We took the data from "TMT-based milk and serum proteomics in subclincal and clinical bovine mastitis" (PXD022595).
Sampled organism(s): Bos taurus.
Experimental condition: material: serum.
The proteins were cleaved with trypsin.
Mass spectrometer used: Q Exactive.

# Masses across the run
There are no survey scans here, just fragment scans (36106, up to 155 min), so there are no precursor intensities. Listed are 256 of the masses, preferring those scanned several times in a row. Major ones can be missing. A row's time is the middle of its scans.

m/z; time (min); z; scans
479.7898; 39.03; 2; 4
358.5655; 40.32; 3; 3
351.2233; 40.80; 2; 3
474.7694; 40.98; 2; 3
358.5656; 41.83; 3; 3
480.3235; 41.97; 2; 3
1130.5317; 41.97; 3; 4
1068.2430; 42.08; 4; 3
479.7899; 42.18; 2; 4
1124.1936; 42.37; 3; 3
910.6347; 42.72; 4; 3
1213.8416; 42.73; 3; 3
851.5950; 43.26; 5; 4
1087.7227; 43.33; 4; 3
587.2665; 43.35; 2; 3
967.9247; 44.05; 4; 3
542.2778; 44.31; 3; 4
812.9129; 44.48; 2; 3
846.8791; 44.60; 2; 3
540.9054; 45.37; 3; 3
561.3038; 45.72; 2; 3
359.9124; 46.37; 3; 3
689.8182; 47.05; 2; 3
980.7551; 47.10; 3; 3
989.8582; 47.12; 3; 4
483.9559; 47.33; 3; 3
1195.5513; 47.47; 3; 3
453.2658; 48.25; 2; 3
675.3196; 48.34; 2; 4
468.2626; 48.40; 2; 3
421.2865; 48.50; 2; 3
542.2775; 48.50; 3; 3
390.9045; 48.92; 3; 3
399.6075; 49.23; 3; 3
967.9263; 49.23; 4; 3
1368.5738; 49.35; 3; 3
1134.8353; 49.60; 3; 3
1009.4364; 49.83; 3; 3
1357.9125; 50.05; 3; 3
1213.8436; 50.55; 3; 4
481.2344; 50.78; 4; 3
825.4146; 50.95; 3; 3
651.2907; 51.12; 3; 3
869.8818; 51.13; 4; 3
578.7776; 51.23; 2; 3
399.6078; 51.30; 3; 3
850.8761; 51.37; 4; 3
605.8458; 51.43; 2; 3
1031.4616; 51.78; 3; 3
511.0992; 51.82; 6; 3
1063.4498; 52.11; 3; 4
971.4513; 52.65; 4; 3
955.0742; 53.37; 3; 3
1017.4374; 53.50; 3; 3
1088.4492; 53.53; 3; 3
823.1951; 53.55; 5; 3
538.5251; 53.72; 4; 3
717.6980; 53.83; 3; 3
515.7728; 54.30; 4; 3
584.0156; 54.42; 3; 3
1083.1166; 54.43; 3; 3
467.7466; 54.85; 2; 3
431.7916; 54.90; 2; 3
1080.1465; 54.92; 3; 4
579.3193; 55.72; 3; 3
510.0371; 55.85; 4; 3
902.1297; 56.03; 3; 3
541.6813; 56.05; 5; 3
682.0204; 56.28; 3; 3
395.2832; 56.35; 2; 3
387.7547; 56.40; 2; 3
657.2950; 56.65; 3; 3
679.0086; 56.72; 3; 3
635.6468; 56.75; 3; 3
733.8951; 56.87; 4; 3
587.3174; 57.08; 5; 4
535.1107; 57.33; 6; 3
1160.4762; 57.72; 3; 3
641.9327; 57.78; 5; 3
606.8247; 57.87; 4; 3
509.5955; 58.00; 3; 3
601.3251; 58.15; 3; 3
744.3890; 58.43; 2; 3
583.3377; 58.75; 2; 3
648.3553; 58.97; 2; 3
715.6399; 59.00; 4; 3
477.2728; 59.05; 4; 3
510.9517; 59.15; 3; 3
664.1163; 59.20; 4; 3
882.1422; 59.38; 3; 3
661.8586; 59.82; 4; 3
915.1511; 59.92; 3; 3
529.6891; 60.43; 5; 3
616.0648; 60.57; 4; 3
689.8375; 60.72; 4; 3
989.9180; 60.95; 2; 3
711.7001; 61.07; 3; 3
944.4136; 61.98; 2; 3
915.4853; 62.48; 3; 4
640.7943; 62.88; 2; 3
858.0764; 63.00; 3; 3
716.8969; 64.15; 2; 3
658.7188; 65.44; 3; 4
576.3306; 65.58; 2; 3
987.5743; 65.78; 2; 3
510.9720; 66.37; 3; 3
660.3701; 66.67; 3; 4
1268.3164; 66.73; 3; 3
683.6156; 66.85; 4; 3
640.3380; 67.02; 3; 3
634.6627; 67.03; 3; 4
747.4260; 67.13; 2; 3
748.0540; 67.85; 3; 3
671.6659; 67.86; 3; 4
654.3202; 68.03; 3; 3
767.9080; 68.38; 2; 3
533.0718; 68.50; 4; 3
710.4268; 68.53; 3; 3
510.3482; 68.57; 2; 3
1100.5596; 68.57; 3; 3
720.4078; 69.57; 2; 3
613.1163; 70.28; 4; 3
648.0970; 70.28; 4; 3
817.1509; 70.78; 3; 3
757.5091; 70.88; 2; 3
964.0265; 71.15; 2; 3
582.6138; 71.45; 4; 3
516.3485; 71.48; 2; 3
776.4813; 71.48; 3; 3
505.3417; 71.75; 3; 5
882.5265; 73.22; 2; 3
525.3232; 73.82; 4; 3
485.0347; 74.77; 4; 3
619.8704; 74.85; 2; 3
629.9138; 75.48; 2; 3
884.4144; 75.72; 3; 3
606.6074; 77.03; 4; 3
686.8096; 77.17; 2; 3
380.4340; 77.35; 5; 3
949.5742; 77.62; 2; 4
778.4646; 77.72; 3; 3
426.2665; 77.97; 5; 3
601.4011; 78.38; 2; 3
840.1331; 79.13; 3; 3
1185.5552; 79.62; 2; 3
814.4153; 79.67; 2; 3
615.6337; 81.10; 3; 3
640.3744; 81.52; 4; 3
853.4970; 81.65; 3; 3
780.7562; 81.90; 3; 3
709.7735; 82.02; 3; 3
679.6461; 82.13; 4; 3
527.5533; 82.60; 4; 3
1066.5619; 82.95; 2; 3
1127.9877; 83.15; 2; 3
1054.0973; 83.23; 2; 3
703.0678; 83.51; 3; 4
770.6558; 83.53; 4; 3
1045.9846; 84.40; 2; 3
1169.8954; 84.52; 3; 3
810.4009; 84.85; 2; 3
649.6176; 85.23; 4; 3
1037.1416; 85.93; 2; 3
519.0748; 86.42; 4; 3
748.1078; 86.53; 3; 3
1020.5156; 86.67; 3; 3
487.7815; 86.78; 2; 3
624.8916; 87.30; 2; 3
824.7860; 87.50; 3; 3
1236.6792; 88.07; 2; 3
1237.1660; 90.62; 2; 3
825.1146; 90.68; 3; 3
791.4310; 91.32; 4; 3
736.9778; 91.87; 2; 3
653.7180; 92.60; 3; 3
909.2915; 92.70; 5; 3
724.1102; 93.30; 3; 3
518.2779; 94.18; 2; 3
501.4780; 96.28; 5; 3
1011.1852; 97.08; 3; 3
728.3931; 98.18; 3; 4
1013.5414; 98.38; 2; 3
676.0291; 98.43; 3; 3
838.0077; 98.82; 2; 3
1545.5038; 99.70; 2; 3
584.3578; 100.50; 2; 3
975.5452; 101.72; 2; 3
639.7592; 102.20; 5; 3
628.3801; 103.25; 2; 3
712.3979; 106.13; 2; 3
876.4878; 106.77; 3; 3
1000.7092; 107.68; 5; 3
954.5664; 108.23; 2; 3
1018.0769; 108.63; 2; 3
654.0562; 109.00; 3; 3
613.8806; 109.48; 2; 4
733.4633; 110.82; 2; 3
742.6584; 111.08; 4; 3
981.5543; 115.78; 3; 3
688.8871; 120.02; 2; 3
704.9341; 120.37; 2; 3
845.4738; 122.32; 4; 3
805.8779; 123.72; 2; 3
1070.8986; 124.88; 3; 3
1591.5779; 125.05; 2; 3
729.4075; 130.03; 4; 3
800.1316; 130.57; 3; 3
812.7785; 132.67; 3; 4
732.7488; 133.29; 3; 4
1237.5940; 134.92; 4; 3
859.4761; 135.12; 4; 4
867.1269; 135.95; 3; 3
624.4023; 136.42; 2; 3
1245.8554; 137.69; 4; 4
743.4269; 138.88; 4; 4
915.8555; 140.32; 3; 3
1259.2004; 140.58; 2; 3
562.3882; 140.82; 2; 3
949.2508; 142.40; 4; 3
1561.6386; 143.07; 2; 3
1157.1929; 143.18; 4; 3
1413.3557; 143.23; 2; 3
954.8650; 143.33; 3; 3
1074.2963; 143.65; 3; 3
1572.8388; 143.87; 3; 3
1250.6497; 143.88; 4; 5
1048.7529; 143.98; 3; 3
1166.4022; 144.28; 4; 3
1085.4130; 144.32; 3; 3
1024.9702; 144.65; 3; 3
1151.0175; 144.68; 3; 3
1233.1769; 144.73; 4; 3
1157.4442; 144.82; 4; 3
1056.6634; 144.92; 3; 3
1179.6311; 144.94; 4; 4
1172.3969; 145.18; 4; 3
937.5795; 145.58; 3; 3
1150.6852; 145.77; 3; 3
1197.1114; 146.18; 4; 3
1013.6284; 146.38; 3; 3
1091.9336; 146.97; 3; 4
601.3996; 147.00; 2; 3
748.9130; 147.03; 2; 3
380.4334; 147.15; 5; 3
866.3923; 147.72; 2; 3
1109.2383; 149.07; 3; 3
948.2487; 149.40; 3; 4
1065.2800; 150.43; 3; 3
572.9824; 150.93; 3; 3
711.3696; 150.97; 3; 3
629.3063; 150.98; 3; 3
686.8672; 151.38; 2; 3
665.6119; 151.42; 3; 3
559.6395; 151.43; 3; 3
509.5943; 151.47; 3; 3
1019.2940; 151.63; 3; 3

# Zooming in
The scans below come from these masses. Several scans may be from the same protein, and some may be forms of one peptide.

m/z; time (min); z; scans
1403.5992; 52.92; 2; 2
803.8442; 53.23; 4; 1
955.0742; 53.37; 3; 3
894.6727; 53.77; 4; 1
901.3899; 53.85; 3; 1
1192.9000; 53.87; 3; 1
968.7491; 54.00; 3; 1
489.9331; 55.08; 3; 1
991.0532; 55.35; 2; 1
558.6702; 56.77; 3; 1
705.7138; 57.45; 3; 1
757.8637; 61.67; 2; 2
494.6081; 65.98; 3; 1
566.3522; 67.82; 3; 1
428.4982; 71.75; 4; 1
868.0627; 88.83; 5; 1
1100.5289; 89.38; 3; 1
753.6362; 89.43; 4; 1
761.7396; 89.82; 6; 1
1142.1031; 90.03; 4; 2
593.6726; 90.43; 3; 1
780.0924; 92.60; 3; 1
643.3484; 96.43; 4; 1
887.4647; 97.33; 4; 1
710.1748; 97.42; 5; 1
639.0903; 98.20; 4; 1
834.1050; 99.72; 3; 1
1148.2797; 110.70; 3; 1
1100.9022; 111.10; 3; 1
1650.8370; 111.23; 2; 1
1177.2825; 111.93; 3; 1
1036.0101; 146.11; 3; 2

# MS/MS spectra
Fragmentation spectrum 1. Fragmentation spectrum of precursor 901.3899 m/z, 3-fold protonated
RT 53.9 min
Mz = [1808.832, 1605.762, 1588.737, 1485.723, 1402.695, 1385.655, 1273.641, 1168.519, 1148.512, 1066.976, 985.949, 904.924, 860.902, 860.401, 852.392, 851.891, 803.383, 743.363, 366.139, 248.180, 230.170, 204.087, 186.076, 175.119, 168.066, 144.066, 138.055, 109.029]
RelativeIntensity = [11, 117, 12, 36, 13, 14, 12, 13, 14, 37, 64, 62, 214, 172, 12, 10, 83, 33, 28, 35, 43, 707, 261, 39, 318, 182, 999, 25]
Hits: unassigned

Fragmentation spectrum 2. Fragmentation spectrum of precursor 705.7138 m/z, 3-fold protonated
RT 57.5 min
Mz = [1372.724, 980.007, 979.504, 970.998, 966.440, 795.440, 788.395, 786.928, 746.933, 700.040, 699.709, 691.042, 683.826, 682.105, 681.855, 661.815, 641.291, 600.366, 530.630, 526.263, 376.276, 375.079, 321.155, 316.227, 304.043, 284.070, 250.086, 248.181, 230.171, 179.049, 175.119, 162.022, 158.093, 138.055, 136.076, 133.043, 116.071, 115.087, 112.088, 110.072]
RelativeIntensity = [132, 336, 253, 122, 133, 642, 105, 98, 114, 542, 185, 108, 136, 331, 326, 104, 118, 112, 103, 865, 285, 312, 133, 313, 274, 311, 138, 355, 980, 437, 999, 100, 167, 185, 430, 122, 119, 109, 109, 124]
Hits:
1. [TMT6plex]-TK[TMT6plex]PREEQFN[Deamidated]STYR [80%]
From: Ig-like domain-containing protein (A0A3Q1M3L6), if the peptide is right
Peak identities: 175.12 y1 | 526.26 y4 | 641.29 y5 | 600.37 b6++ | 795.44 b9++ | 158.09 y1-NH3 | 321.16 y2-NH3 | 786.93 b9-NH3++ | 699.71 prec-H2O+++ | 700.04 prec-NH3+++ | 112.09 imm R-NH3 | 136.08 imm Y | 230.17 cleaved tag

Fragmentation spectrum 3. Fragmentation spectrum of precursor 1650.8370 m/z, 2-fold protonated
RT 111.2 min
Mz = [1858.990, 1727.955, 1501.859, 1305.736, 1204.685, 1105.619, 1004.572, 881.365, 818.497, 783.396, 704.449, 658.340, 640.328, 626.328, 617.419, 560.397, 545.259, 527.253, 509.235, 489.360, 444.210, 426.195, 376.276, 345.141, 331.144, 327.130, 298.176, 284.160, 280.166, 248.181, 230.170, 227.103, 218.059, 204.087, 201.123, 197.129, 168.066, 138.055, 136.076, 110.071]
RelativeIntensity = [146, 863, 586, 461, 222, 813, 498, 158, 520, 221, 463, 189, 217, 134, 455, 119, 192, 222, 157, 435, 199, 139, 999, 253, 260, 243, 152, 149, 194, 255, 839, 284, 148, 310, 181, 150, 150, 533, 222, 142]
Hits:
1. SSSTVTLGC[Carbamidomethyl]LVSSYMPEPVTVTWNSGALK[TMT6plex] [90%]
From: Ig-like domain-containing protein (A0A3Q1M3L6)
Peak identities: 376.28 y1 | 489.36 y2 | 560.40 y3 | 617.42 y4 | 704.45 y5 | 818.50 y6 | 1004.57 y7 | 1105.62 y8 | 1204.69 y9 | 1305.74 y10 | 1501.86 y12 | 1727.96 y14 | 1858.99 y15 | 345.14 b4-H2O | 444.21 b5-H2O | 545.26 b6-H2O | 658.34 b7-H2O | 197.13 int. PV | 201.12 int. TV | 218.06 int. GC[Carbamidomethyl] | 227.10 int. PE | 280.17 int. PVT-H2O | 298.18 int. PVT | 331.14 int. LGC[Carbamidomethyl] | 136.08 imm Y | 230.17 cleaved tag

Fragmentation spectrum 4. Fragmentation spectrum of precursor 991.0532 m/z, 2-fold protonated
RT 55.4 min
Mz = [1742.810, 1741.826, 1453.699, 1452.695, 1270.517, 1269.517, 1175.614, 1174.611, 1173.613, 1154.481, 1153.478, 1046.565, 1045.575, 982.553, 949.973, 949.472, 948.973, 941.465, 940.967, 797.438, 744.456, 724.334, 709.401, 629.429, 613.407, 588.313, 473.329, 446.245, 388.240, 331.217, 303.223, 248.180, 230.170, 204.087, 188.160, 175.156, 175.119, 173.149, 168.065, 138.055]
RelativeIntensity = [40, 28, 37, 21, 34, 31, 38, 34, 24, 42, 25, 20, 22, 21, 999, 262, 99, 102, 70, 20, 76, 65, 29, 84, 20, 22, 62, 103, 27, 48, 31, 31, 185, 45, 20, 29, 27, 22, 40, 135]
Hits: none found

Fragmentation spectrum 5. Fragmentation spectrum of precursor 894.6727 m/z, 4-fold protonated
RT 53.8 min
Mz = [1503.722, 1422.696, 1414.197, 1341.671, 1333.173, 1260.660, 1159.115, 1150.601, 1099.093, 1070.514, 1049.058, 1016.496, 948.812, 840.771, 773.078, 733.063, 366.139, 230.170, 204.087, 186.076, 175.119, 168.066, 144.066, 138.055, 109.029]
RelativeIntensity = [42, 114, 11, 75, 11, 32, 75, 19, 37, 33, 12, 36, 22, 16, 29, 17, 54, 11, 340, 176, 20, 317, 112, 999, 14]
Hits: no reliable match

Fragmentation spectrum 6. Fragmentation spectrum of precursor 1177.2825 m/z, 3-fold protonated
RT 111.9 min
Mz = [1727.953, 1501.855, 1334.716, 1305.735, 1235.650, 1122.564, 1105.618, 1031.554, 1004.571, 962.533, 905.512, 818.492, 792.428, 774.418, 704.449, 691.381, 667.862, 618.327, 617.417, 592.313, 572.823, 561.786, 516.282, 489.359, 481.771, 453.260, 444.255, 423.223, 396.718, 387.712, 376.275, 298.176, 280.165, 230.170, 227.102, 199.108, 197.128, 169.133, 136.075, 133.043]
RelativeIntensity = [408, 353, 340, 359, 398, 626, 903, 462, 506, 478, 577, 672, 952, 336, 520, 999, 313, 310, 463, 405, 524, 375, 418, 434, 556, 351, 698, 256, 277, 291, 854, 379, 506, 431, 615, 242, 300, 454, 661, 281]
Against scan 3, this peptide measures about 229.17 Da heavier. Recurring here: scan 3's y4, y5, y6, y7, y8, y10, y12 and y14.
Hits:
1. [TMT6plex]-SSSTVTLGC[Carbamidomethyl]LVSSYMPEPVTVTWNSGALK[TMT6plex] [99%]
From: Ig-like domain-containing protein (A0A3Q1M3L6)
Peak identities: 376.28 y1 | 489.36 y2 | 617.42 y4 | 704.45 y5 | 818.49 y6 | 1004.57 y7 | 1105.62 y8 | 1305.74 y10 | 1501.86 y12 | 1727.95 y14 | 592.31 b4 | 691.38 b5 | 792.43 b6 | 905.51 b7 | 962.53 b8 | 1122.56 b9 | 1235.65 b10 | 1334.72 b11 | 774.42 b6-H2O | 169.13 int. PV-CO | 197.13 int. PV | 199.11 int. PE-CO | 227.10 int. PE | 280.17 int. PVT-H2O | 298.18 int. PVT | 423.22 int. PEPV | 133.04 imm C(cam) | 136.08 imm Y | 230.17 cleaved tag

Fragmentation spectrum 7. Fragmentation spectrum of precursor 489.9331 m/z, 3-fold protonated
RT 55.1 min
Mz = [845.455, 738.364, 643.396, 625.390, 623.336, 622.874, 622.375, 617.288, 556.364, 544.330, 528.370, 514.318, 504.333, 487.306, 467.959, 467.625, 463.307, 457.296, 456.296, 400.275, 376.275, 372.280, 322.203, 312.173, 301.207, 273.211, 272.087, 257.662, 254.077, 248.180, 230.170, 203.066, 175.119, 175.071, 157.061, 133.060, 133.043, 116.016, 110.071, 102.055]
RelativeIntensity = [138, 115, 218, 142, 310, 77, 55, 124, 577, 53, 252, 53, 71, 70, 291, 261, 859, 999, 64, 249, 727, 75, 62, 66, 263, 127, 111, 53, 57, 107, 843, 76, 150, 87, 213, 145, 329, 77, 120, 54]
Hits:
1. [TMT6plex]-AVGVSSDC[Carbamidomethyl]SK[TMT6plex] [75%]
Peak identities: 376.28 y1 | 463.31 y2 | 623.34 y3 | 312.17 y3++ | 738.36 y4 | 301.21 b1 | 400.28 b2 | 457.30 b3 | 556.36 b4 | 643.40 b5 | 845.46 b7 | 625.39 b5-H2O | 273.21 a1 | 372.28 a2 | 528.37 a4 | 157.06 int. SS-H2O | 175.07 int. SS | 203.07 int. SD | 133.04 imm C(cam) | 230.17 cleaved tag

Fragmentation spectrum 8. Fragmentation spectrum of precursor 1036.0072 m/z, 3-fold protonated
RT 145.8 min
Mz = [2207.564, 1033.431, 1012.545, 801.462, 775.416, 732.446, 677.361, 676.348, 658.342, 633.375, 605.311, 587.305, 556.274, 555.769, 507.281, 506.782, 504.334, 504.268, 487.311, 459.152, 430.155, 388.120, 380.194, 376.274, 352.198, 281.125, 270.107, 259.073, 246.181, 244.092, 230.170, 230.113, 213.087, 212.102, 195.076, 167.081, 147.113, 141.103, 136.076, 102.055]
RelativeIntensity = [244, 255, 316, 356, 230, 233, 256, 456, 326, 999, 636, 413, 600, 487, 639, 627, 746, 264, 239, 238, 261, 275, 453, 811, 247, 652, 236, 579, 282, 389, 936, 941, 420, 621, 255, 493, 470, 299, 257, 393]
Hits: no confident match

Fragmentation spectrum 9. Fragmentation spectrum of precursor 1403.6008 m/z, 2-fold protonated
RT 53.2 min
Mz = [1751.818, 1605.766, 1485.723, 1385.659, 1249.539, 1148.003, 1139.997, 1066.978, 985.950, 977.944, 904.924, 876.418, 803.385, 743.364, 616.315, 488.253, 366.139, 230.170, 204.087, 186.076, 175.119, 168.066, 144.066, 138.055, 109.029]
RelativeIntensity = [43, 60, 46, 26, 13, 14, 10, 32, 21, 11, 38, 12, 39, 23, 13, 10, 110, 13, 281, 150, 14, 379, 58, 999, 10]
Hits:
1. [TMT6plex]-EEQFN[Glycan:HexNAc3Hex4Fuc1]STYR [90%]
From: Ig-like domain-containing protein (A0A3Q1M3L6)
Peak identities: 175.12 y1 | 488.25 b2 | 616.32 b3 | 138.06 HexNAc fragment oxonium | 144.07 HexNAc fragment oxonium | 168.07 HexNAc-2H2O oxonium | 186.08 HexNAc-H2O oxonium | 204.09 HexNAc oxonium | 366.14 HexHexNAc oxonium | 803.39 Y1++ | 876.42 Y1+Fuc++ | 904.92 Y2++ | 977.94 Y2+Fuc++ | 985.95 Y3++ | 1066.98 Y4++ | 1148.00 Y5++ | 1605.77 Y1 | 1751.82 Y1+Fuc | 230.17 cleaved tag

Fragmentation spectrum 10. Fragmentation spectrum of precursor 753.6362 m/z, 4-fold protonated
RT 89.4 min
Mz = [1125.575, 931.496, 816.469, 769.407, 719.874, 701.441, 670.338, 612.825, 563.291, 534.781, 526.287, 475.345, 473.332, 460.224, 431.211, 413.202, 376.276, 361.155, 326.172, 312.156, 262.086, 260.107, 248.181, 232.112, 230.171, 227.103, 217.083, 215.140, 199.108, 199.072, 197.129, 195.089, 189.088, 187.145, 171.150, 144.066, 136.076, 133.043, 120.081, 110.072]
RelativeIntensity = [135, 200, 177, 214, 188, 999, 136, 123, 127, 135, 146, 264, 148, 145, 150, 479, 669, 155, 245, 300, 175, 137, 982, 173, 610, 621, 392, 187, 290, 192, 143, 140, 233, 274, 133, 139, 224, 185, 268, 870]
Hits:
1. DTLTISGTPEVTC[Carbamidomethyl]VVVDVGHDDPEVK[TMT6plex] [99%]
From: Ig-like domain-containing protein (A0A3Q1M3L6)
Peak identities: 376.28 y1 | 475.35 y2 | 701.44 y4 | 816.47 y5 | 931.50 y6 | 534.78 y7++ | 1125.58 y8 | 563.29 y8++ | 612.83 y9++ | 670.34 y10++ | 719.87 y11++ | 769.41 y12++ | 217.08 b2 | 431.21 b4 | 199.07 b2-H2O | 312.16 b3-H2O | 413.20 b4-H2O | 526.29 b5-H2O | 189.09 a2 | 187.15 int. TL-CO | 195.09 int. GH | 197.13 int. TL-H2O | 199.11 int. TP | 215.14 int. TL | 227.10 int. PE | 232.11 int. C[Carbamidomethyl]V-CO | 260.11 int. C[Carbamidomethyl]V | 262.09 int. TC[Carbamidomethyl] | 326.17 int. PEV | 361.16 int. VTC[Carbamidomethyl] | 460.22 int. VTC[Carbamidomethyl]V | 110.07 imm H | 133.04 imm C(cam) | 230.17 cleaved tag

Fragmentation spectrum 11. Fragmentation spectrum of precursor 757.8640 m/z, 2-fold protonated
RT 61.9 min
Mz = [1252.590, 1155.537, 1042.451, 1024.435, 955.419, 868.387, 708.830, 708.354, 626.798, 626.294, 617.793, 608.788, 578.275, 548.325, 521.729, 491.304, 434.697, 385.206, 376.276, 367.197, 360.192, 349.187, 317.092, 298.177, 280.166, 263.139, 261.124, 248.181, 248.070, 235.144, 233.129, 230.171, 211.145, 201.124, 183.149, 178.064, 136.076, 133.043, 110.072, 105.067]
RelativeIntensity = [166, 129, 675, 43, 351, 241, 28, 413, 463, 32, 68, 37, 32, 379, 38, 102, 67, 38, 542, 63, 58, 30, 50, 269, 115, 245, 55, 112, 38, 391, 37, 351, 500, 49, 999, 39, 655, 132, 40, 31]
Hits:
1. VYPLSSC[Carbamidomethyl]C[Carbamidomethyl]GDK[TMT6plex] [99%]
From: Ig-like domain-containing protein (A0A3Q1M3L6)
Peak identities: 376.28 y1 | 491.30 y2 | 548.33 y3 | 708.35 y4 | 868.39 y5 | 434.70 y5++ | 955.42 y6 | 1042.45 y7 | 521.73 y7++ | 1155.54 y8 | 578.28 y8++ | 1252.59 y9 | 626.80 y9++ | 263.14 b2 | 360.19 b3 | 617.79 y9-H2O++ | 235.14 a2 | 183.15 int. PL-CO | 201.12 int. LS | 211.15 int. PL | 233.13 int. YP-CO | 248.07 int. SC[Carbamidomethyl] | 261.12 int. YP | 280.17 int. PLS-H2O | 298.18 int. PLS | 385.21 int. PLSS | 133.04 imm C(cam) | 136.08 imm Y | 230.17 cleaved tag

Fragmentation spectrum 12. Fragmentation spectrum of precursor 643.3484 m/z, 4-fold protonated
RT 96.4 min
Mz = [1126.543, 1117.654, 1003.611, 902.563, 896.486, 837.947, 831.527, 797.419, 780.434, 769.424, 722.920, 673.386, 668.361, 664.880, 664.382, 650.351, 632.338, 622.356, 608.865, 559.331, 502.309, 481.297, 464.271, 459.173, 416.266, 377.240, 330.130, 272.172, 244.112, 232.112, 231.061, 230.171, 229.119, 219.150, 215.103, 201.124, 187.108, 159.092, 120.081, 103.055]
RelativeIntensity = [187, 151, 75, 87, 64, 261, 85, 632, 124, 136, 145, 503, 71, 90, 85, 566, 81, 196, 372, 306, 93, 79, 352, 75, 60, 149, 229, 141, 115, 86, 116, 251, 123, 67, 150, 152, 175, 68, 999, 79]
Hits:
1. [TMT6plex]-FSWFVDDVEVNTATTK[TMT6plex]PR [99%]
From: Ig-like domain-containing protein (A0A3Q1M3L6)
Peak identities: 272.17 y2 | 831.53 y5 | 416.27 y5++ | 902.56 y6 | 1003.61 y7 | 502.31 y7++ | 1117.65 y8 | 559.33 y8++ | 608.87 y9++ | 673.39 y10++ | 722.92 y11++ | 780.43 y12++ | 837.95 y13++ | 377.24 b1 | 464.27 b2 | 650.35 b3 | 797.42 b4 | 896.49 b5 | 1126.54 b7 | 664.38 y10-H2O++ | 664.88 y10-NH3++ | 632.34 b3-H2O | 622.36 a3 | 769.42 a4 | 187.11 int. VD-CO | 201.12 int. VE-CO | 215.10 int. VD | 229.12 int. VE | 231.06 int. DD | 330.13 int. VDD | 459.17 int. DDVE | 120.08 imm F | 159.09 imm W | 230.17 cleaved tag

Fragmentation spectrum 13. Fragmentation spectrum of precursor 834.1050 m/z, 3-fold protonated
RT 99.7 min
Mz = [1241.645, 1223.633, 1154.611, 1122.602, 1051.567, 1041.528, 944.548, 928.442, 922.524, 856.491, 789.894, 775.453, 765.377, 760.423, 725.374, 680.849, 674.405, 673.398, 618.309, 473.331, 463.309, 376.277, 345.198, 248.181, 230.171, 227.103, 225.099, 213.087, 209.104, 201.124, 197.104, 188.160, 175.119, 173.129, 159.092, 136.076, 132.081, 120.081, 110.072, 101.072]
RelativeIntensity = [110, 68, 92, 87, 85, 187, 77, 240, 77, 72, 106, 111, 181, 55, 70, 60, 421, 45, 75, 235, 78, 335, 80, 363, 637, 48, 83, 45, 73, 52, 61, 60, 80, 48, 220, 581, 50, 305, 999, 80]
Hits:
1. [TMT6plex]-DWSFYLLSHAEFTPNSK[TMT6plex] [99%]
From: Beta-2-microglobulin (B2M, P01888)
Peak identities: 376.28 y1 | 463.31 y2 | 674.41 y4 | 775.45 y5 | 922.52 y6 | 1051.57 y7 | 1122.60 y8 | 345.20 b1 | 618.31 b3 | 765.38 b4 | 928.44 b5 | 1041.53 b6 | 1154.61 b7 | 1241.65 b8 | 725.37 b10++ | 789.89 b11++ | 1223.63 b8-H2O | 680.85 b9-H2O++ | 173.13 int. LS-CO | 197.10 int. SH-CO | 201.12 int. LS | 209.10 int. HA | 225.10 int. SH | 110.07 imm H | 120.08 imm F | 136.08 imm Y | 159.09 imm W | 230.17 cleaved tag

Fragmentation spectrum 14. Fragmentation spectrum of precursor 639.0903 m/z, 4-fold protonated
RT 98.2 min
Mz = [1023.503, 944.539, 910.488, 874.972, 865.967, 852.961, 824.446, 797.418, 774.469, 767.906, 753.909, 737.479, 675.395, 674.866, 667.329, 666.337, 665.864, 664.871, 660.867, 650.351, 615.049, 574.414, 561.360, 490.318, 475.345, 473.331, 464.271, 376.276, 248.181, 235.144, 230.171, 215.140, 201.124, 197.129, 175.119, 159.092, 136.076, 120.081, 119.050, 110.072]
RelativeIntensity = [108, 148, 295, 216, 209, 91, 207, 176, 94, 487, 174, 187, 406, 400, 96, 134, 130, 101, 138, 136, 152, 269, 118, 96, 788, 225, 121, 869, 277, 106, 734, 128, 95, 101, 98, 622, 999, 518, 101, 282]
Hits:
1. [TMT6plex]-FSWFVDDVEVN[Ammonia-loss]TATTK[TMT6plex]PR [35%]
From: Ig-like domain-containing protein (A0A3Q1M3L6), if the peptide is right
Peak identities: 175.12 y1 | 664.87 y10++ | 464.27 b2 | 650.35 b3 | 797.42 b4 | 120.08 imm F | 159.09 imm W | 230.17 cleaved tag

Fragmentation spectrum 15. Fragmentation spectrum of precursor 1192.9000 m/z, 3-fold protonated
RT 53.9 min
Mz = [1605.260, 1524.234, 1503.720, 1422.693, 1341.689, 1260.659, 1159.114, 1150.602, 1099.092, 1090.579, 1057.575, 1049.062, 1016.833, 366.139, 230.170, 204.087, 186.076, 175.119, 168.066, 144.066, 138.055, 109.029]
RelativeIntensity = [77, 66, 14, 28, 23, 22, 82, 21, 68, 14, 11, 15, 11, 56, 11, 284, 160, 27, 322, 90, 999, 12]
Hits: unassigned

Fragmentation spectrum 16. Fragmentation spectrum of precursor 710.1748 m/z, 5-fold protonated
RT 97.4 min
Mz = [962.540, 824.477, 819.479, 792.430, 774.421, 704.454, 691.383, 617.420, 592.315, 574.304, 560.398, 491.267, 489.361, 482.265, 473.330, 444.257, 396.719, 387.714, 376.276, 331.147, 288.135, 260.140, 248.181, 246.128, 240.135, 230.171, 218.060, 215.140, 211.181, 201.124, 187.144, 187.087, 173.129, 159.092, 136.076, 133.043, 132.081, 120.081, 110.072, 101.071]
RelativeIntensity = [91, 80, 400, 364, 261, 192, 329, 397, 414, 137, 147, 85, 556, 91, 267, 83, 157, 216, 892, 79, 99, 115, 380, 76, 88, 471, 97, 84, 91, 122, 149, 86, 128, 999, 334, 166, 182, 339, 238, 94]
Against scan 6, this peptide measures about 17.01 Da heavier. Recurring here: scan 6's b4, b5, b6, b8, y1, y2, y4 and y5.
Hits:
1. [TMT6plex]-SSSTVTLGC[Carbamidomethyl]LVSSYM[Oxidation]PEPVTVTWN[Deamidated]SGALK[TMT6plex] [55%]
2. [TMT6plex]-SSSTVTLGC[Carbamidomethyl]LVSSYM[Oxidation]PEPVTVTWNSGALK[TMT6plex] via the M+1 peak [25%]
From: Ig-like domain-containing protein (A0A3Q1M3L6), if the peptide is right
Peak identities, assuming the first: 376.28 y1 | 489.36 y2 | 560.40 y3 | 617.42 y4 | 704.45 y5 | 819.48 y6 | 491.27 b3 | 592.32 b4 | 691.38 b5 | 792.43 b6 | 962.54 b8 | 574.30 b4-H2O | 774.42 b6-H2O | 173.13 int. TV-CO | 187.14 int. TL-CO | 201.12 int. TV | 215.14 int. TL | 218.06 int. GC[Carbamidomethyl] | 260.14 int. TW-CO | 288.14 int. TW | 133.04 imm C(cam) | 136.08 imm Y | 159.09 imm W | 230.17 cleaved tag

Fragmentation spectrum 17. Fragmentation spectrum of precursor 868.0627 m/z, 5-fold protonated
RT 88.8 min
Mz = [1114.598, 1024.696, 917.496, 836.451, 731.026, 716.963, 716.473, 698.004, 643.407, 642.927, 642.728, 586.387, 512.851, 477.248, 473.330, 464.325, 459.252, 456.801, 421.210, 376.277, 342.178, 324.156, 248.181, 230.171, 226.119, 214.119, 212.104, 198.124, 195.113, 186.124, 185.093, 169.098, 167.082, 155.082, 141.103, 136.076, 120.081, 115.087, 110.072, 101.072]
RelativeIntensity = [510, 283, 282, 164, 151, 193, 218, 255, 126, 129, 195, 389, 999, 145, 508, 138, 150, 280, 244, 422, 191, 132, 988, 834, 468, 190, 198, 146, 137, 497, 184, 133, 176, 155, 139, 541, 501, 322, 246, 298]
Hits:
1. AVDPTC[Carbamidomethyl]K[TMT6plex]PSPC[Carbamidomethyl]DC[Carbamidomethyl]C[Carbamidomethyl]PPPELPGGPSVFIFPPK[TMT6plex]PK[TMT6plex] [90%]
From: Ig-like domain-containing protein (A0A3Q1M3L6)
Peak identities: 376.28 y1 | 473.33 y2 | 464.33 y4++ | 1024.70 y5 | 512.85 y5++ | 586.39 y6++ | 642.93 y7++ | 642.73 y14+++ | 212.10 int. PGG | 324.16 int. PPE | 421.21 int. PPPE | 120.08 imm F | 230.17 cleaved tag

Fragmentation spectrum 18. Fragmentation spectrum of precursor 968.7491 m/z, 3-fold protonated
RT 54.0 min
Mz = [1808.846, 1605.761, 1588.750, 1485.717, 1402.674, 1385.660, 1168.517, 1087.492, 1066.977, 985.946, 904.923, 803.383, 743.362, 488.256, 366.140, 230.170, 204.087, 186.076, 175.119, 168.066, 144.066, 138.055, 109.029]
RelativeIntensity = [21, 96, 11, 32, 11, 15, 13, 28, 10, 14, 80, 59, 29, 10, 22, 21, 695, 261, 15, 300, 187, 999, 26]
Hits:
1. [TMT6plex]-EEQFN[Glycan:HexNAc5Hex3]STYR [90%]
From: Ig-like domain-containing protein (A0A3Q1M3L6)
Peak identities: 175.12 y1 | 488.26 b2 | 138.06 HexNAc fragment oxonium | 144.07 HexNAc fragment oxonium | 168.07 HexNAc-2H2O oxonium | 186.08 HexNAc-H2O oxonium | 204.09 HexNAc oxonium | 366.14 HexHexNAc oxonium | 803.38 Y1++ | 904.92 Y2++ | 985.95 Y3++ | 1066.98 Y4++ | 1402.67 Y0 | 1605.76 Y1 | 1808.85 Y2 | 230.17 cleaved tag

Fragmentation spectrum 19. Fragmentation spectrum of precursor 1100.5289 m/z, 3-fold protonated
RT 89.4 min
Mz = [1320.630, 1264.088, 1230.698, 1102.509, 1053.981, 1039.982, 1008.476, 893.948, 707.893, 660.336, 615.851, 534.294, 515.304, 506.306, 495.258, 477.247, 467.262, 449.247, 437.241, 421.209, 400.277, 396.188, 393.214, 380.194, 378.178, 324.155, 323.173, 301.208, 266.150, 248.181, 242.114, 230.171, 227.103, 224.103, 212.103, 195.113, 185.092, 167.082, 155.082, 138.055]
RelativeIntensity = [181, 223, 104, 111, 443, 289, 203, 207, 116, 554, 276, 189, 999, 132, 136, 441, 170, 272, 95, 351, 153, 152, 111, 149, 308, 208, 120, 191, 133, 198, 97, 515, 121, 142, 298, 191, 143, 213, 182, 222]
Hits:
1. [TMT6plex]-AVDPTC[Carbamidomethyl]K[TMT6plex]PSPC[Carbamidomethyl]DC[Carbamidomethyl]C[Carbamidomethyl]PPPELPGGPSVF [90%]
From: Ig-like domain-containing protein (A0A3Q1M3L6)
Peak identities: 660.34 y7 | 301.21 b1 | 400.28 b2 | 515.30 b3 | 1230.70 b7 | 615.85 b7++ | 707.89 b9++ | 893.95 b12++ | 1053.98 b14++ | 1102.51 b15++ | 1264.09 b18++ | 1320.63 b19++ | 155.08 int. PG | 167.08 int. PS-H2O | 185.09 int. PS | 195.11 int. PP | 212.10 int. PGG | 224.10 int. GPS-H2O | 227.10 int. PE | 242.11 int. GPS | 324.16 int. PPE | 396.19 int. PGGPS | 421.21 int. PPPE | 437.24 int. PPEL | 495.26 int. PGGPSV | 534.29 int. PPPEL | 230.17 cleaved tag

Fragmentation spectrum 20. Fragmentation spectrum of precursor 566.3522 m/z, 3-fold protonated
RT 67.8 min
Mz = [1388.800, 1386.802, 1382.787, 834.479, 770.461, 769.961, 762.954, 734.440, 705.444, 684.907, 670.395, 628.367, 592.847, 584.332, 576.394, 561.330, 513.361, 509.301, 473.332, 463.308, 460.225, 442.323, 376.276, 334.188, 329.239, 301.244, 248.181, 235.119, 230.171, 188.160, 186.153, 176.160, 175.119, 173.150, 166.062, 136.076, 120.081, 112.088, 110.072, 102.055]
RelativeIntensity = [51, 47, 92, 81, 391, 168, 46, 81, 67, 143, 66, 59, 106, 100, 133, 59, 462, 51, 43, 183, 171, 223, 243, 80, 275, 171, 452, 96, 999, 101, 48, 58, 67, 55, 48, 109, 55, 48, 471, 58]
Hits:
1. [TMT6plex]-VLAPPREELSK[TMT6plex] [99%]
From: a variant or close relative of Ig-like domain-containing protein (A0A3Q1M3L6)
Peak identities: 376.28 y1 | 463.31 y2 | 576.39 y3 | 834.48 y5 | 592.85 y8++ | 628.37 y9++ | 684.91 y10++ | 329.24 b1 | 442.32 b2 | 513.36 b3 | 561.33 b8++ | 584.33 y8-NH3++ | 301.24 a1 | 102.06 imm E | 112.09 imm R-NH3 | 230.17 cleaved tag

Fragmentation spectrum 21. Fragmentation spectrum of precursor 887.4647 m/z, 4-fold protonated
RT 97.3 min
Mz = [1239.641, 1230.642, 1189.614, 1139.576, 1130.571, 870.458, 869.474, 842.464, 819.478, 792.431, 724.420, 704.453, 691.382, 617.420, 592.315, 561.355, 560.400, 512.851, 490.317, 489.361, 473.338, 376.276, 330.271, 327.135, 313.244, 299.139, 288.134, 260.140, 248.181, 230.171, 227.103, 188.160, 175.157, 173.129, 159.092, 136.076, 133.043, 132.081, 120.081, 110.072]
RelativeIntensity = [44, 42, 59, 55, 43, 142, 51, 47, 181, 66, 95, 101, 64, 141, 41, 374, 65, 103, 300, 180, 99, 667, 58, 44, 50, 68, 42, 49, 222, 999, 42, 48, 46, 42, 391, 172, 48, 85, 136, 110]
Compared with scan 6, this peptide measures about 17.00 Da heavier. Recurring here: scan 6's b4, b5, b6, y1, y2, y4 and y5.
Hits:
1. [TMT6plex]-SSSTVTLGC[Carbamidomethyl]LVSSYM[Oxidation]PEPVTVTWN[Deamidated]SGALK[TMT6plex] [65%]
2. [TMT6plex]-SSSTVTLGC[Carbamidomethyl]LVSSYM[Oxidation]PEPVTVTWNSGALK[TMT6plex] via the M+1 peak [15%]
3. [TMT6plex]-SSSTVTLGC[Carbamidomethyl]LVSSYMP[Oxidation]EPVTVTWN[Deamidated]SGALK[TMT6plex] [5%]
4. [TMT6plex]-SSSTVTLGC[Carbamidomethyl]LVSSYMPEP[Oxidation]VTVTWN[Deamidated]SGALK[TMT6plex] [5%]
From: Ig-like domain-containing protein (A0A3Q1M3L6)
Peak identities, assuming the first: 376.28 y1 | 489.36 y2 | 560.40 y3 | 617.42 y4 | 704.45 y5 | 819.48 y6 | 592.32 b4 | 691.38 b5 | 792.43 b6 | 133.04 imm C(cam) | 136.08 imm Y | 159.09 imm W | 230.17 cleaved tag

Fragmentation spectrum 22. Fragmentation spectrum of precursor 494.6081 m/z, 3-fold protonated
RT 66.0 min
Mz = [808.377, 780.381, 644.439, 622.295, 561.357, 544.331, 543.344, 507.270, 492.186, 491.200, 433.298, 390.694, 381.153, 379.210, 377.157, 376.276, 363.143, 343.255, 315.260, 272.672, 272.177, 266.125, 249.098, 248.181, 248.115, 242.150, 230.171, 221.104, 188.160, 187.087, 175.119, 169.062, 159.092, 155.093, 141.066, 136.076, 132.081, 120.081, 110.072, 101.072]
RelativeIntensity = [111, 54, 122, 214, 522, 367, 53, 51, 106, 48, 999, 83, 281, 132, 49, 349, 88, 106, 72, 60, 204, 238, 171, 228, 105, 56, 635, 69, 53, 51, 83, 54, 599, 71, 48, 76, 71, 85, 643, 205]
Hits:
1. IQHQDWLQGK[TMT6plex] [99%]
From: a variant or close relative of Ig-like domain-containing protein (A0A3Q1M3L6)
Peak identities: 376.28 y1 | 433.30 y2 | 561.36 y3 | 242.15 b2 | 379.21 b3 | 507.27 b4 | 622.30 b5 | 808.38 b6 | 543.34 y3-H2O | 544.33 y3-NH3 | 272.67 y3-NH3++ | 780.38 a6 | 266.13 int. QH | 381.15 int. HQD | 101.07 imm Q | 110.07 imm H | 159.09 imm W | 230.17 cleaved tag

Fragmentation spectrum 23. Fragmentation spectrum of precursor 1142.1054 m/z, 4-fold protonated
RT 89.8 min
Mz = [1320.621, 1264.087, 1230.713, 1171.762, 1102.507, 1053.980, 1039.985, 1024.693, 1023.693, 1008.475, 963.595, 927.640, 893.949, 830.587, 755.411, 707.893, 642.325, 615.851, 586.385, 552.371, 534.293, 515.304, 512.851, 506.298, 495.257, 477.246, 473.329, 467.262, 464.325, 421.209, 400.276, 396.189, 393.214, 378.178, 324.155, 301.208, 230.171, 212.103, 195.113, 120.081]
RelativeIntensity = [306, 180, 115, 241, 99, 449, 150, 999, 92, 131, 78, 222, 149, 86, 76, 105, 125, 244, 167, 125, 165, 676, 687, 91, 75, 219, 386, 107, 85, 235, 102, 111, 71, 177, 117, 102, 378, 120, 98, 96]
Compared with scan 17, the neutral mass is about 229.12 Da heavier. Shared peaks include that scan's y2, y4++, y5, y5++ and y6++.
Hits:
1. [TMT6plex]-AVDPTC[Carbamidomethyl]K[TMT6plex]PSPC[Carbamidomethyl]DC[Carbamidomethyl]C[Carbamidomethyl]PPPELPGGPSVFIFPPK[TMT6plex]PK[TMT6plex] [90%]
From: Ig-like domain-containing protein (A0A3Q1M3L6)
Peak identities: 473.33 y2 | 830.59 y3 | 927.64 y4 | 464.33 y4++ | 1024.69 y5 | 512.85 y5++ | 1171.76 y6 | 586.39 y6++ | 963.60 y14++ | 301.21 b1 | 400.28 b2 | 515.30 b3 | 615.85 b7++ | 707.89 b9++ | 893.95 b12++ | 1053.98 b14++ | 1102.51 b15++ | 1264.09 b18++ | 1320.62 b19++ | 195.11 int. PP | 212.10 int. PGG | 324.16 int. PPE | 396.19 int. PGGPS | 421.21 int. PPPE | 495.26 int. PGGPSV | 534.29 int. PPPEL | 552.37 int. PPK[TMT6plex] | 120.08 imm F | 230.17 cleaved tag

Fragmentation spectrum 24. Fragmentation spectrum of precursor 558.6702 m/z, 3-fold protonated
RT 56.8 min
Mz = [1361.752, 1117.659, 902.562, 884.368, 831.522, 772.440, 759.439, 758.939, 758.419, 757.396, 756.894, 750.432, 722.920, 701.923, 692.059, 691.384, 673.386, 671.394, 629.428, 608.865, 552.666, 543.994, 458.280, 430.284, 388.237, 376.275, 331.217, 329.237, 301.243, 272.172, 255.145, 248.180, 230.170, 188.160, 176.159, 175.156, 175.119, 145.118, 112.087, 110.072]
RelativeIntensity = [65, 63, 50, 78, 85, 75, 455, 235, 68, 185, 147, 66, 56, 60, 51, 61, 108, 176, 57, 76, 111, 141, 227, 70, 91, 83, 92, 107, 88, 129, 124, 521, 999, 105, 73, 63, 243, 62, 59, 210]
Against scan 12, the neutral mass is about 896.38 Da lighter. Recurring here: that scan's y2, y5, y6, y8, y9++ and y10++.
Hits:
1. [TMT6plex]-VEVNTATTK[TMT6plex]PR [99%]
From: Ig-like domain-containing protein (A0A3Q1M3L6)
Peak identities: 175.12 y1 | 272.17 y2 | 629.43 y3 | 831.52 y5 | 902.56 y6 | 1117.66 y8 | 608.87 y9++ | 673.39 y10++ | 329.24 b1 | 458.28 b2 | 671.39 b4 | 772.44 b5 | 701.92 b9++ | 255.15 y2-NH3 | 301.24 a1 | 430.28 a2 | 552.67 prec-H2O+++ | 112.09 imm R-NH3 | 230.17 cleaved tag

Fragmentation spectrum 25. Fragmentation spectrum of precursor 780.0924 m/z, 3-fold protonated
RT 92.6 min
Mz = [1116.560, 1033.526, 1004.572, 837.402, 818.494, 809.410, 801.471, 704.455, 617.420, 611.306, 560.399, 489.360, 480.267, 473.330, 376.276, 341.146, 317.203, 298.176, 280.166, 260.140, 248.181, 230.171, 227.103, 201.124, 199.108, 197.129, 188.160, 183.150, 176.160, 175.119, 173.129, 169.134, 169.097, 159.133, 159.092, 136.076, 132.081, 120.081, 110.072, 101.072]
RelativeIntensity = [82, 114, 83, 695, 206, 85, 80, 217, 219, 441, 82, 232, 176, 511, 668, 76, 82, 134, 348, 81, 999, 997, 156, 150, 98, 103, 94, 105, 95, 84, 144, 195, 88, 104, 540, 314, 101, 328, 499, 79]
Against scan 3, the neutral mass is about 962.40 Da lighter. The peaks in common include that scan's y1, y2, y3, y4, y5, y6 and y7.
Hits:
1. [TMT6plex]-SYMPEPVTVTWNSGALK[TMT6plex] [99%]
From: Ig-like domain-containing protein (A0A3Q1M3L6)
Peak identities: 376.28 y1 | 489.36 y2 | 560.40 y3 | 617.42 y4 | 704.46 y5 | 818.49 y6 | 1004.57 y7 | 317.20 b1 | 480.27 b2 | 611.31 b3 | 837.40 b5 | 1033.53 b7 | 801.47 y6-NH3 | 1116.56 b8-H2O | 809.41 a5 | 169.13 int. PV-CO | 173.13 int. VT-CO | 197.13 int. PV | 199.11 int. PE-CO | 201.12 int. VT | 227.10 int. PE | 280.17 int. PVT-H2O | 298.18 int. PVT | 136.08 imm Y | 159.09 imm W | 230.17 cleaved tag

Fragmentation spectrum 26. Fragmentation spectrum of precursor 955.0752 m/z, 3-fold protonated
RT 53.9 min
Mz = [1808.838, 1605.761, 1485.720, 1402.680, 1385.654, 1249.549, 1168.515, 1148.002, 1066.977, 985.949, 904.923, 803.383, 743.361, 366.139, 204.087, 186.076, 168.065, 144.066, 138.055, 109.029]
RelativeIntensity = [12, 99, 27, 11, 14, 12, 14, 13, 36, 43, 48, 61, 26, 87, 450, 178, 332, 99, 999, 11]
Hits: unidentified

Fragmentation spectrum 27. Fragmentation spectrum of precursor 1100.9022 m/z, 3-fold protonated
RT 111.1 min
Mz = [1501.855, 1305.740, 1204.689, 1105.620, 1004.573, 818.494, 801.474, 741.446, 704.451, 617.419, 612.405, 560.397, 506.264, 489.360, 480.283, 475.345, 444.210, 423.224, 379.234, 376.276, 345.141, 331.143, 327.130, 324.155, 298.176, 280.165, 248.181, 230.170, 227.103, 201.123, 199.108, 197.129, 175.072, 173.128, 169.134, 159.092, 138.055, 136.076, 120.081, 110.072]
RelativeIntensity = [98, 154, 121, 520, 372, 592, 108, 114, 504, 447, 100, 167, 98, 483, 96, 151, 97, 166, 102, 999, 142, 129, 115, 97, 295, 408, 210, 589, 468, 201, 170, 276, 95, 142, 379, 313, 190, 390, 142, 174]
The same neutral mass as scan 3, at another charge and at about the same time. Recurring here: scan 3's y4, y5, y6, y7, y8, y9, y10 and y12.
Hits:
1. SSSTVTLGC[Carbamidomethyl]LVSSYMPEPVTVTWNSGALK[TMT6plex] [90%]
From: Ig-like domain-containing protein (A0A3Q1M3L6)
Peak identities: 376.28 y1 | 489.36 y2 | 560.40 y3 | 617.42 y4 | 704.45 y5 | 818.49 y6 | 1004.57 y7 | 1105.62 y8 | 1204.69 y9 | 1305.74 y10 | 1501.86 y12 | 175.07 b2 | 801.47 y6-NH3 | 345.14 b4-H2O | 444.21 b5-H2O | 169.13 int. PV-CO | 173.13 int. TV-CO | 197.13 int. PV | 199.11 int. PE-CO | 201.12 int. TV | 227.10 int. PE | 280.17 int. PVT-H2O | 298.18 int. PVT | 324.16 int. PEP | 331.14 int. LGC[Carbamidomethyl] | 423.22 int. PEPV | 136.08 imm Y | 159.09 imm W | 230.17 cleaved tag

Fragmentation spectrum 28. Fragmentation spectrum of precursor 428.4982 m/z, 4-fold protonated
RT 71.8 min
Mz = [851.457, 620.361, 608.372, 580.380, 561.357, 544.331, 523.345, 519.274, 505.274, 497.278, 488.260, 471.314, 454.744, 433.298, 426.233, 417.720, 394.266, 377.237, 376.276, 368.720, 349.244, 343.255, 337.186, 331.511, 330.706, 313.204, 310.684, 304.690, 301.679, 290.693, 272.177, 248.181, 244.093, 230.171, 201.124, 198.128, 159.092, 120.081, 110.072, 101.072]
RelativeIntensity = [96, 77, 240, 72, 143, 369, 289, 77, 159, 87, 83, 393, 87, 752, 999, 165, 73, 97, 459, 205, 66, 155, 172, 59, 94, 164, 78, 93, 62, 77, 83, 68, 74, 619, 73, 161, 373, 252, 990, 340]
Compared with scan 22, this peptide measures about 229.16 Da heavier. The peaks in common include scan 22's y1, y2 and y3. Shifted by that mass: that scan's b2 to 471.31, b3 to 608.37, b5 to 851.46.
Hits:
1. [TMT6plex]-IQHQDWLQGK[TMT6plex] [99%]
From: a variant or close relative of Ig-like domain-containing protein (A0A3Q1M3L6)
Peak identities: 376.28 y1 | 433.30 y2 | 561.36 y3 | 343.26 b1 | 471.31 b2 | 608.37 b3 | 304.69 b3++ | 368.72 b4++ | 851.46 b5 | 426.23 b5++ | 519.27 b6++ | 544.33 y3-NH3 | 417.72 b5-NH3++ | 580.38 a3 | 244.09 int. QD | 101.07 imm Q | 110.07 imm H | 159.09 imm W | 230.17 cleaved tag

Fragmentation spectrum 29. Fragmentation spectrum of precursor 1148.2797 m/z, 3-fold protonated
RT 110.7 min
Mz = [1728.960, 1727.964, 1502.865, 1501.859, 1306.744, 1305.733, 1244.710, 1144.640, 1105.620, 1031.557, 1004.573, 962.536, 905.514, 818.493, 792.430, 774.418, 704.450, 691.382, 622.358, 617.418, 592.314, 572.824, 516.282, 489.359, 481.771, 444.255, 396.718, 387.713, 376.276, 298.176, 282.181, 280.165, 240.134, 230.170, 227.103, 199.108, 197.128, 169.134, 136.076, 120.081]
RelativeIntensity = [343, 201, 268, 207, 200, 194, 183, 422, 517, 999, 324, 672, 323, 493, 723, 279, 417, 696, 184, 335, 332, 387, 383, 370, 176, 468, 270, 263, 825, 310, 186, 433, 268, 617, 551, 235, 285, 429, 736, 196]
Compared with scan 6, the neutral mass is about 87.01 Da lighter. Shared peaks include that scan's y2, y4, y5, y7, y8, y10, y12 and y14.
Hits:
1. [TMT6plex]-SSTVTLGC[Carbamidomethyl]LVSSYMPEPVTVTWNSGALK[TMT6plex] [90%]
From: Ig-like domain-containing protein (A0A3Q1M3L6)
Peak identities: 376.28 y1 | 489.36 y2 | 617.42 y4 | 704.45 y5 | 1004.57 y7 | 1105.62 y8 | 1305.73 y10 | 1501.86 y12 | 1727.96 y14 | 280.17 int. PVT-H2O | 298.18 int. PVT | 136.08 imm Y | 230.17 cleaved tag | 1306.74 y10 isotope | 1502.87 y12 isotope | 1728.96 y14 isotope

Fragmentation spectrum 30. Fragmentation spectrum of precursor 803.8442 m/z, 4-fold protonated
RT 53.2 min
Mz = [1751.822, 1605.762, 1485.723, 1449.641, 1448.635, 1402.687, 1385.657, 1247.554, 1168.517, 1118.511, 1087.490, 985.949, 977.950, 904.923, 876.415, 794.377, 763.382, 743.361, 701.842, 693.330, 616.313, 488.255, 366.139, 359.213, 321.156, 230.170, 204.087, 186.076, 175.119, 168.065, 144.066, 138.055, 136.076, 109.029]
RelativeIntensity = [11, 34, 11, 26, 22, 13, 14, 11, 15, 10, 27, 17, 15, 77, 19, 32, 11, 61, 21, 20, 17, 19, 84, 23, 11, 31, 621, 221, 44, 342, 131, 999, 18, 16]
Hits:
1. [TMT6plex]-EEQFN[Glycan:HexNAc5Hex4Fuc1]STYR [90%]
From: Ig-like domain-containing protein (A0A3Q1M3L6)
Peak identities: 175.12 y1 | 359.21 b1 | 488.26 b2 | 616.31 b3 | 763.38 b4 | 321.16 y2-NH3 | 138.06 HexNAc fragment oxonium | 144.07 HexNAc fragment oxonium | 168.07 HexNAc-2H2O oxonium | 186.08 HexNAc-H2O oxonium | 204.09 HexNAc oxonium | 366.14 HexHexNAc oxonium | 701.84 Y0++ | 876.42 Y1+Fuc++ | 904.92 Y2++ | 977.95 Y2+Fuc++ | 985.95 Y3++ | 1402.69 Y0 | 1605.76 Y1 | 1751.82 Y1+Fuc | 136.08 imm Y | 230.17 cleaved tag

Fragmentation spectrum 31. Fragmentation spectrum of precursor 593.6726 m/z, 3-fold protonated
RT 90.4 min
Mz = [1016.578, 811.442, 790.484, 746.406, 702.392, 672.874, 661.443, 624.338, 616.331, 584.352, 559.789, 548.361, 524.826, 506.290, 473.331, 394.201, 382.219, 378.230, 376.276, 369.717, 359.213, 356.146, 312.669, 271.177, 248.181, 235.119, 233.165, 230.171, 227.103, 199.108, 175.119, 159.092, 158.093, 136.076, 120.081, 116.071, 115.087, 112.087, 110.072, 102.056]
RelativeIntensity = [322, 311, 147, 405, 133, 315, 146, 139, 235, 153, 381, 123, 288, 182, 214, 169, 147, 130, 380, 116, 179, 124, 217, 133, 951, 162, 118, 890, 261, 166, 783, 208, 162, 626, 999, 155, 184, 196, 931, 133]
Hits:
1. [TMT6plex]-EFTRPEEIIFLR [99%]
From: Fibulin-1 (FBLN1, A0A3Q1MJB2)
Peak identities: 175.12 y1 | 548.36 y4 | 661.44 y5 | 790.48 y6 | 1016.58 y8 | 359.21 b1 | 382.22 b4++ | 559.79 b7++ | 616.33 b8++ | 672.87 b9++ | 746.41 b10++ | 158.09 y1-NH3 | 271.18 y2-NH3 | 702.39 y11-NH3++ | 356.15 int. PEE | 102.06 imm E | 112.09 imm R-NH3 | 120.08 imm F | 230.17 cleaved tag

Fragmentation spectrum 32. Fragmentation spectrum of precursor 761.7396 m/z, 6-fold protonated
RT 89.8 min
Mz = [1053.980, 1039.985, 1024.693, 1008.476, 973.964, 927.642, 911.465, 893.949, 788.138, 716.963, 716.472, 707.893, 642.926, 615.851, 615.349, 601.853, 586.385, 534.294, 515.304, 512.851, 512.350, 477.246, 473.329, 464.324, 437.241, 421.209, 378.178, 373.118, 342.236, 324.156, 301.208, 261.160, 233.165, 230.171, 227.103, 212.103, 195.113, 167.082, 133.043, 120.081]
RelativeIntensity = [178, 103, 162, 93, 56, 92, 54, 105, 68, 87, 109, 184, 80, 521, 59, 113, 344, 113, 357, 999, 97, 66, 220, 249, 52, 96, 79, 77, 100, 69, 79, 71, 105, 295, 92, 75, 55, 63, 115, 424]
Same neutral mass as scan 23, in a different charge state and at about the same time. The peaks in common include scan 23's b12++, b14++, y2, y4, y4++, y5, y5++ and y6++.
Hits:
1. [TMT6plex]-AVDPTC[Carbamidomethyl]K[TMT6plex]PSPC[Carbamidomethyl]DC[Carbamidomethyl]C[Carbamidomethyl]PPPELPGGPSVFIFPPK[TMT6plex]PK[TMT6plex] [90%]
From: Ig-like domain-containing protein (A0A3Q1M3L6)
Peak identities: 473.33 y2 | 927.64 y4 | 464.32 y4++ | 1024.69 y5 | 512.85 y5++ | 342.24 y5+++ | 586.39 y6++ | 642.93 y7++ | 788.14 y18+++ | 301.21 b1 | 515.30 b3 | 615.85 b7++ | 707.89 b9++ | 893.95 b12++ | 973.96 b13++ | 1053.98 b14++ | 195.11 int. PP | 212.10 int. PGG | 227.10 int. PE | 233.17 int. FI-CO | 261.16 int. FI | 324.16 int. PPE | 373.12 int. PC[Carbamidomethyl]D | 421.21 int. PPPE | 437.24 int. PPEL | 534.29 int. PPPEL | 615.35 int. C[Carbamidomethyl]K[TMT6plex]P | 120.08 imm F | 133.04 imm C(cam) | 230.17 cleaved tag

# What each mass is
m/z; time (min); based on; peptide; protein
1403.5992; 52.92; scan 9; [TMT6plex]-EEQFN[Glycan:HexNAc3Hex4Fuc1]STYR; Ig-like domain-containing protein (A0A3Q1M3L6)
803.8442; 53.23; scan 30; [TMT6plex]-EEQFN[Glycan:HexNAc5Hex4Fuc1]STYR; Ig-like domain-containing protein (A0A3Q1M3L6)
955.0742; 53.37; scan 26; unassigned; -
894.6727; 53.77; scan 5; unassigned; -
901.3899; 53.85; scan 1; unassigned; -
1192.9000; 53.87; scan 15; unassigned; -
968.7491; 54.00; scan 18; [TMT6plex]-EEQFN[Glycan:HexNAc5Hex3]STYR; Ig-like domain-containing protein (A0A3Q1M3L6)
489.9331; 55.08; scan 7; [TMT6plex]-AVGVSSDC[Carbamidomethyl]SK[TMT6plex] (uncertain); -
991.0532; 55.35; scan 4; unassigned; -
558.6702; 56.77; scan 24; [TMT6plex]-VEVNTATTK[TMT6plex]PR; Ig-like domain-containing protein (A0A3Q1M3L6)
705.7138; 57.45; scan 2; [TMT6plex]-TK[TMT6plex]PREEQFN[Deamidated]STYR (uncertain); Ig-like domain-containing protein (A0A3Q1M3L6), if the peptide is right
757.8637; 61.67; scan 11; VYPLSSC[Carbamidomethyl]C[Carbamidomethyl]GDK[TMT6plex]; Ig-like domain-containing protein (A0A3Q1M3L6)
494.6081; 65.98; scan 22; IQHQDWLQGK[TMT6plex]; a variant or close relative of Ig-like domain-containing protein (A0A3Q1M3L6)
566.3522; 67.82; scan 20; [TMT6plex]-VLAPPREELSK[TMT6plex]; a variant or close relative of Ig-like domain-containing protein (A0A3Q1M3L6)
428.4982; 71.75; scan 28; [TMT6plex]-IQHQDWLQGK[TMT6plex]; a variant or close relative of Ig-like domain-containing protein (A0A3Q1M3L6)
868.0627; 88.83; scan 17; AVDPTC[Carbamidomethyl]K[TMT6plex]PSPC[Carbamidomethyl]DC[Carbamidomethyl]C[Carbamidomethyl]PPPELPGGPSVFIFPPK[TMT6plex]PK[TMT6plex]; Ig-like domain-containing protein (A0A3Q1M3L6)
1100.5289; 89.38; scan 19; [TMT6plex]-AVDPTC[Carbamidomethyl]K[TMT6plex]PSPC[Carbamidomethyl]DC[Carbamidomethyl]C[Carbamidomethyl]PPPELPGGPSVF; Ig-like domain-containing protein (A0A3Q1M3L6)
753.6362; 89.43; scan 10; DTLTISGTPEVTC[Carbamidomethyl]VVVDVGHDDPEVK[TMT6plex]; Ig-like domain-containing protein (A0A3Q1M3L6)
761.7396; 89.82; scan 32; [TMT6plex]-AVDPTC[Carbamidomethyl]K[TMT6plex]PSPC[Carbamidomethyl]DC[Carbamidomethyl]C[Carbamidomethyl]PPPELPGGPSVFIFPPK[TMT6plex]PK[TMT6plex]; Ig-like domain-containing protein (A0A3Q1M3L6)
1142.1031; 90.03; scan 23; [TMT6plex]-AVDPTC[Carbamidomethyl]K[TMT6plex]PSPC[Carbamidomethyl]DC[Carbamidomethyl]C[Carbamidomethyl]PPPELPGGPSVFIFPPK[TMT6plex]PK[TMT6plex]; Ig-like domain-containing protein (A0A3Q1M3L6)
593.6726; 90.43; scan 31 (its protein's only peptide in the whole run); [TMT6plex]-EFTRPEEIIFLR; FBLN1 (rests on one peptide)
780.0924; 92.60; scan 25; [TMT6plex]-SYMPEPVTVTWNSGALK[TMT6plex]; Ig-like domain-containing protein (A0A3Q1M3L6)
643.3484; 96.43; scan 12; [TMT6plex]-FSWFVDDVEVNTATTK[TMT6plex]PR; Ig-like domain-containing protein (A0A3Q1M3L6)
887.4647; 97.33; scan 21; [TMT6plex]-SSSTVTLGC[Carbamidomethyl]LVSSYM[Oxidation]PEPVTVTWN[Deamidated]SGALK[TMT6plex] (modification uncertain); Ig-like domain-containing protein (A0A3Q1M3L6)
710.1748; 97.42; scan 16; [TMT6plex]-SSSTVTLGC[Carbamidomethyl]LVSSYM[Oxidation]PEPVTVTWN[Deamidated]SGALK[TMT6plex] (uncertain); Ig-like domain-containing protein (A0A3Q1M3L6), if the peptide is right
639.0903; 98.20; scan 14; [TMT6plex]-FSWFVDDVEVN[Ammonia-loss]TATTK[TMT6plex]PR (only a guess); Ig-like domain-containing protein (A0A3Q1M3L6), if the peptide is right
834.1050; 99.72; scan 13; [TMT6plex]-DWSFYLLSHAEFTPNSK[TMT6plex]; B2M
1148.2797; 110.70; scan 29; [TMT6plex]-SSTVTLGC[Carbamidomethyl]LVSSYMPEPVTVTWNSGALK[TMT6plex]; Ig-like domain-containing protein (A0A3Q1M3L6)
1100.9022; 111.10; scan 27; SSSTVTLGC[Carbamidomethyl]LVSSYMPEPVTVTWNSGALK[TMT6plex]; Ig-like domain-containing protein (A0A3Q1M3L6)
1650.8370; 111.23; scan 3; SSSTVTLGC[Carbamidomethyl]LVSSYMPEPVTVTWNSGALK[TMT6plex]; Ig-like domain-containing protein (A0A3Q1M3L6)
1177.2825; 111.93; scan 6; [TMT6plex]-SSSTVTLGC[Carbamidomethyl]LVSSYMPEPVTVTWNSGALK[TMT6plex]; Ig-like domain-containing protein (A0A3Q1M3L6)
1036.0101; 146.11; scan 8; unassigned; -

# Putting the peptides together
- Scans 3, 6, 9, 10, 11, 12, 17, 18, 19, 20, 21, 22, 23, 24, 25, 27, 28, 29, 30 and 32: 12 peptides of Ig-like domain-containing protein (A0A3Q1M3L6) or of its close relatives. Scans 2, 14 and 16 may belong here too.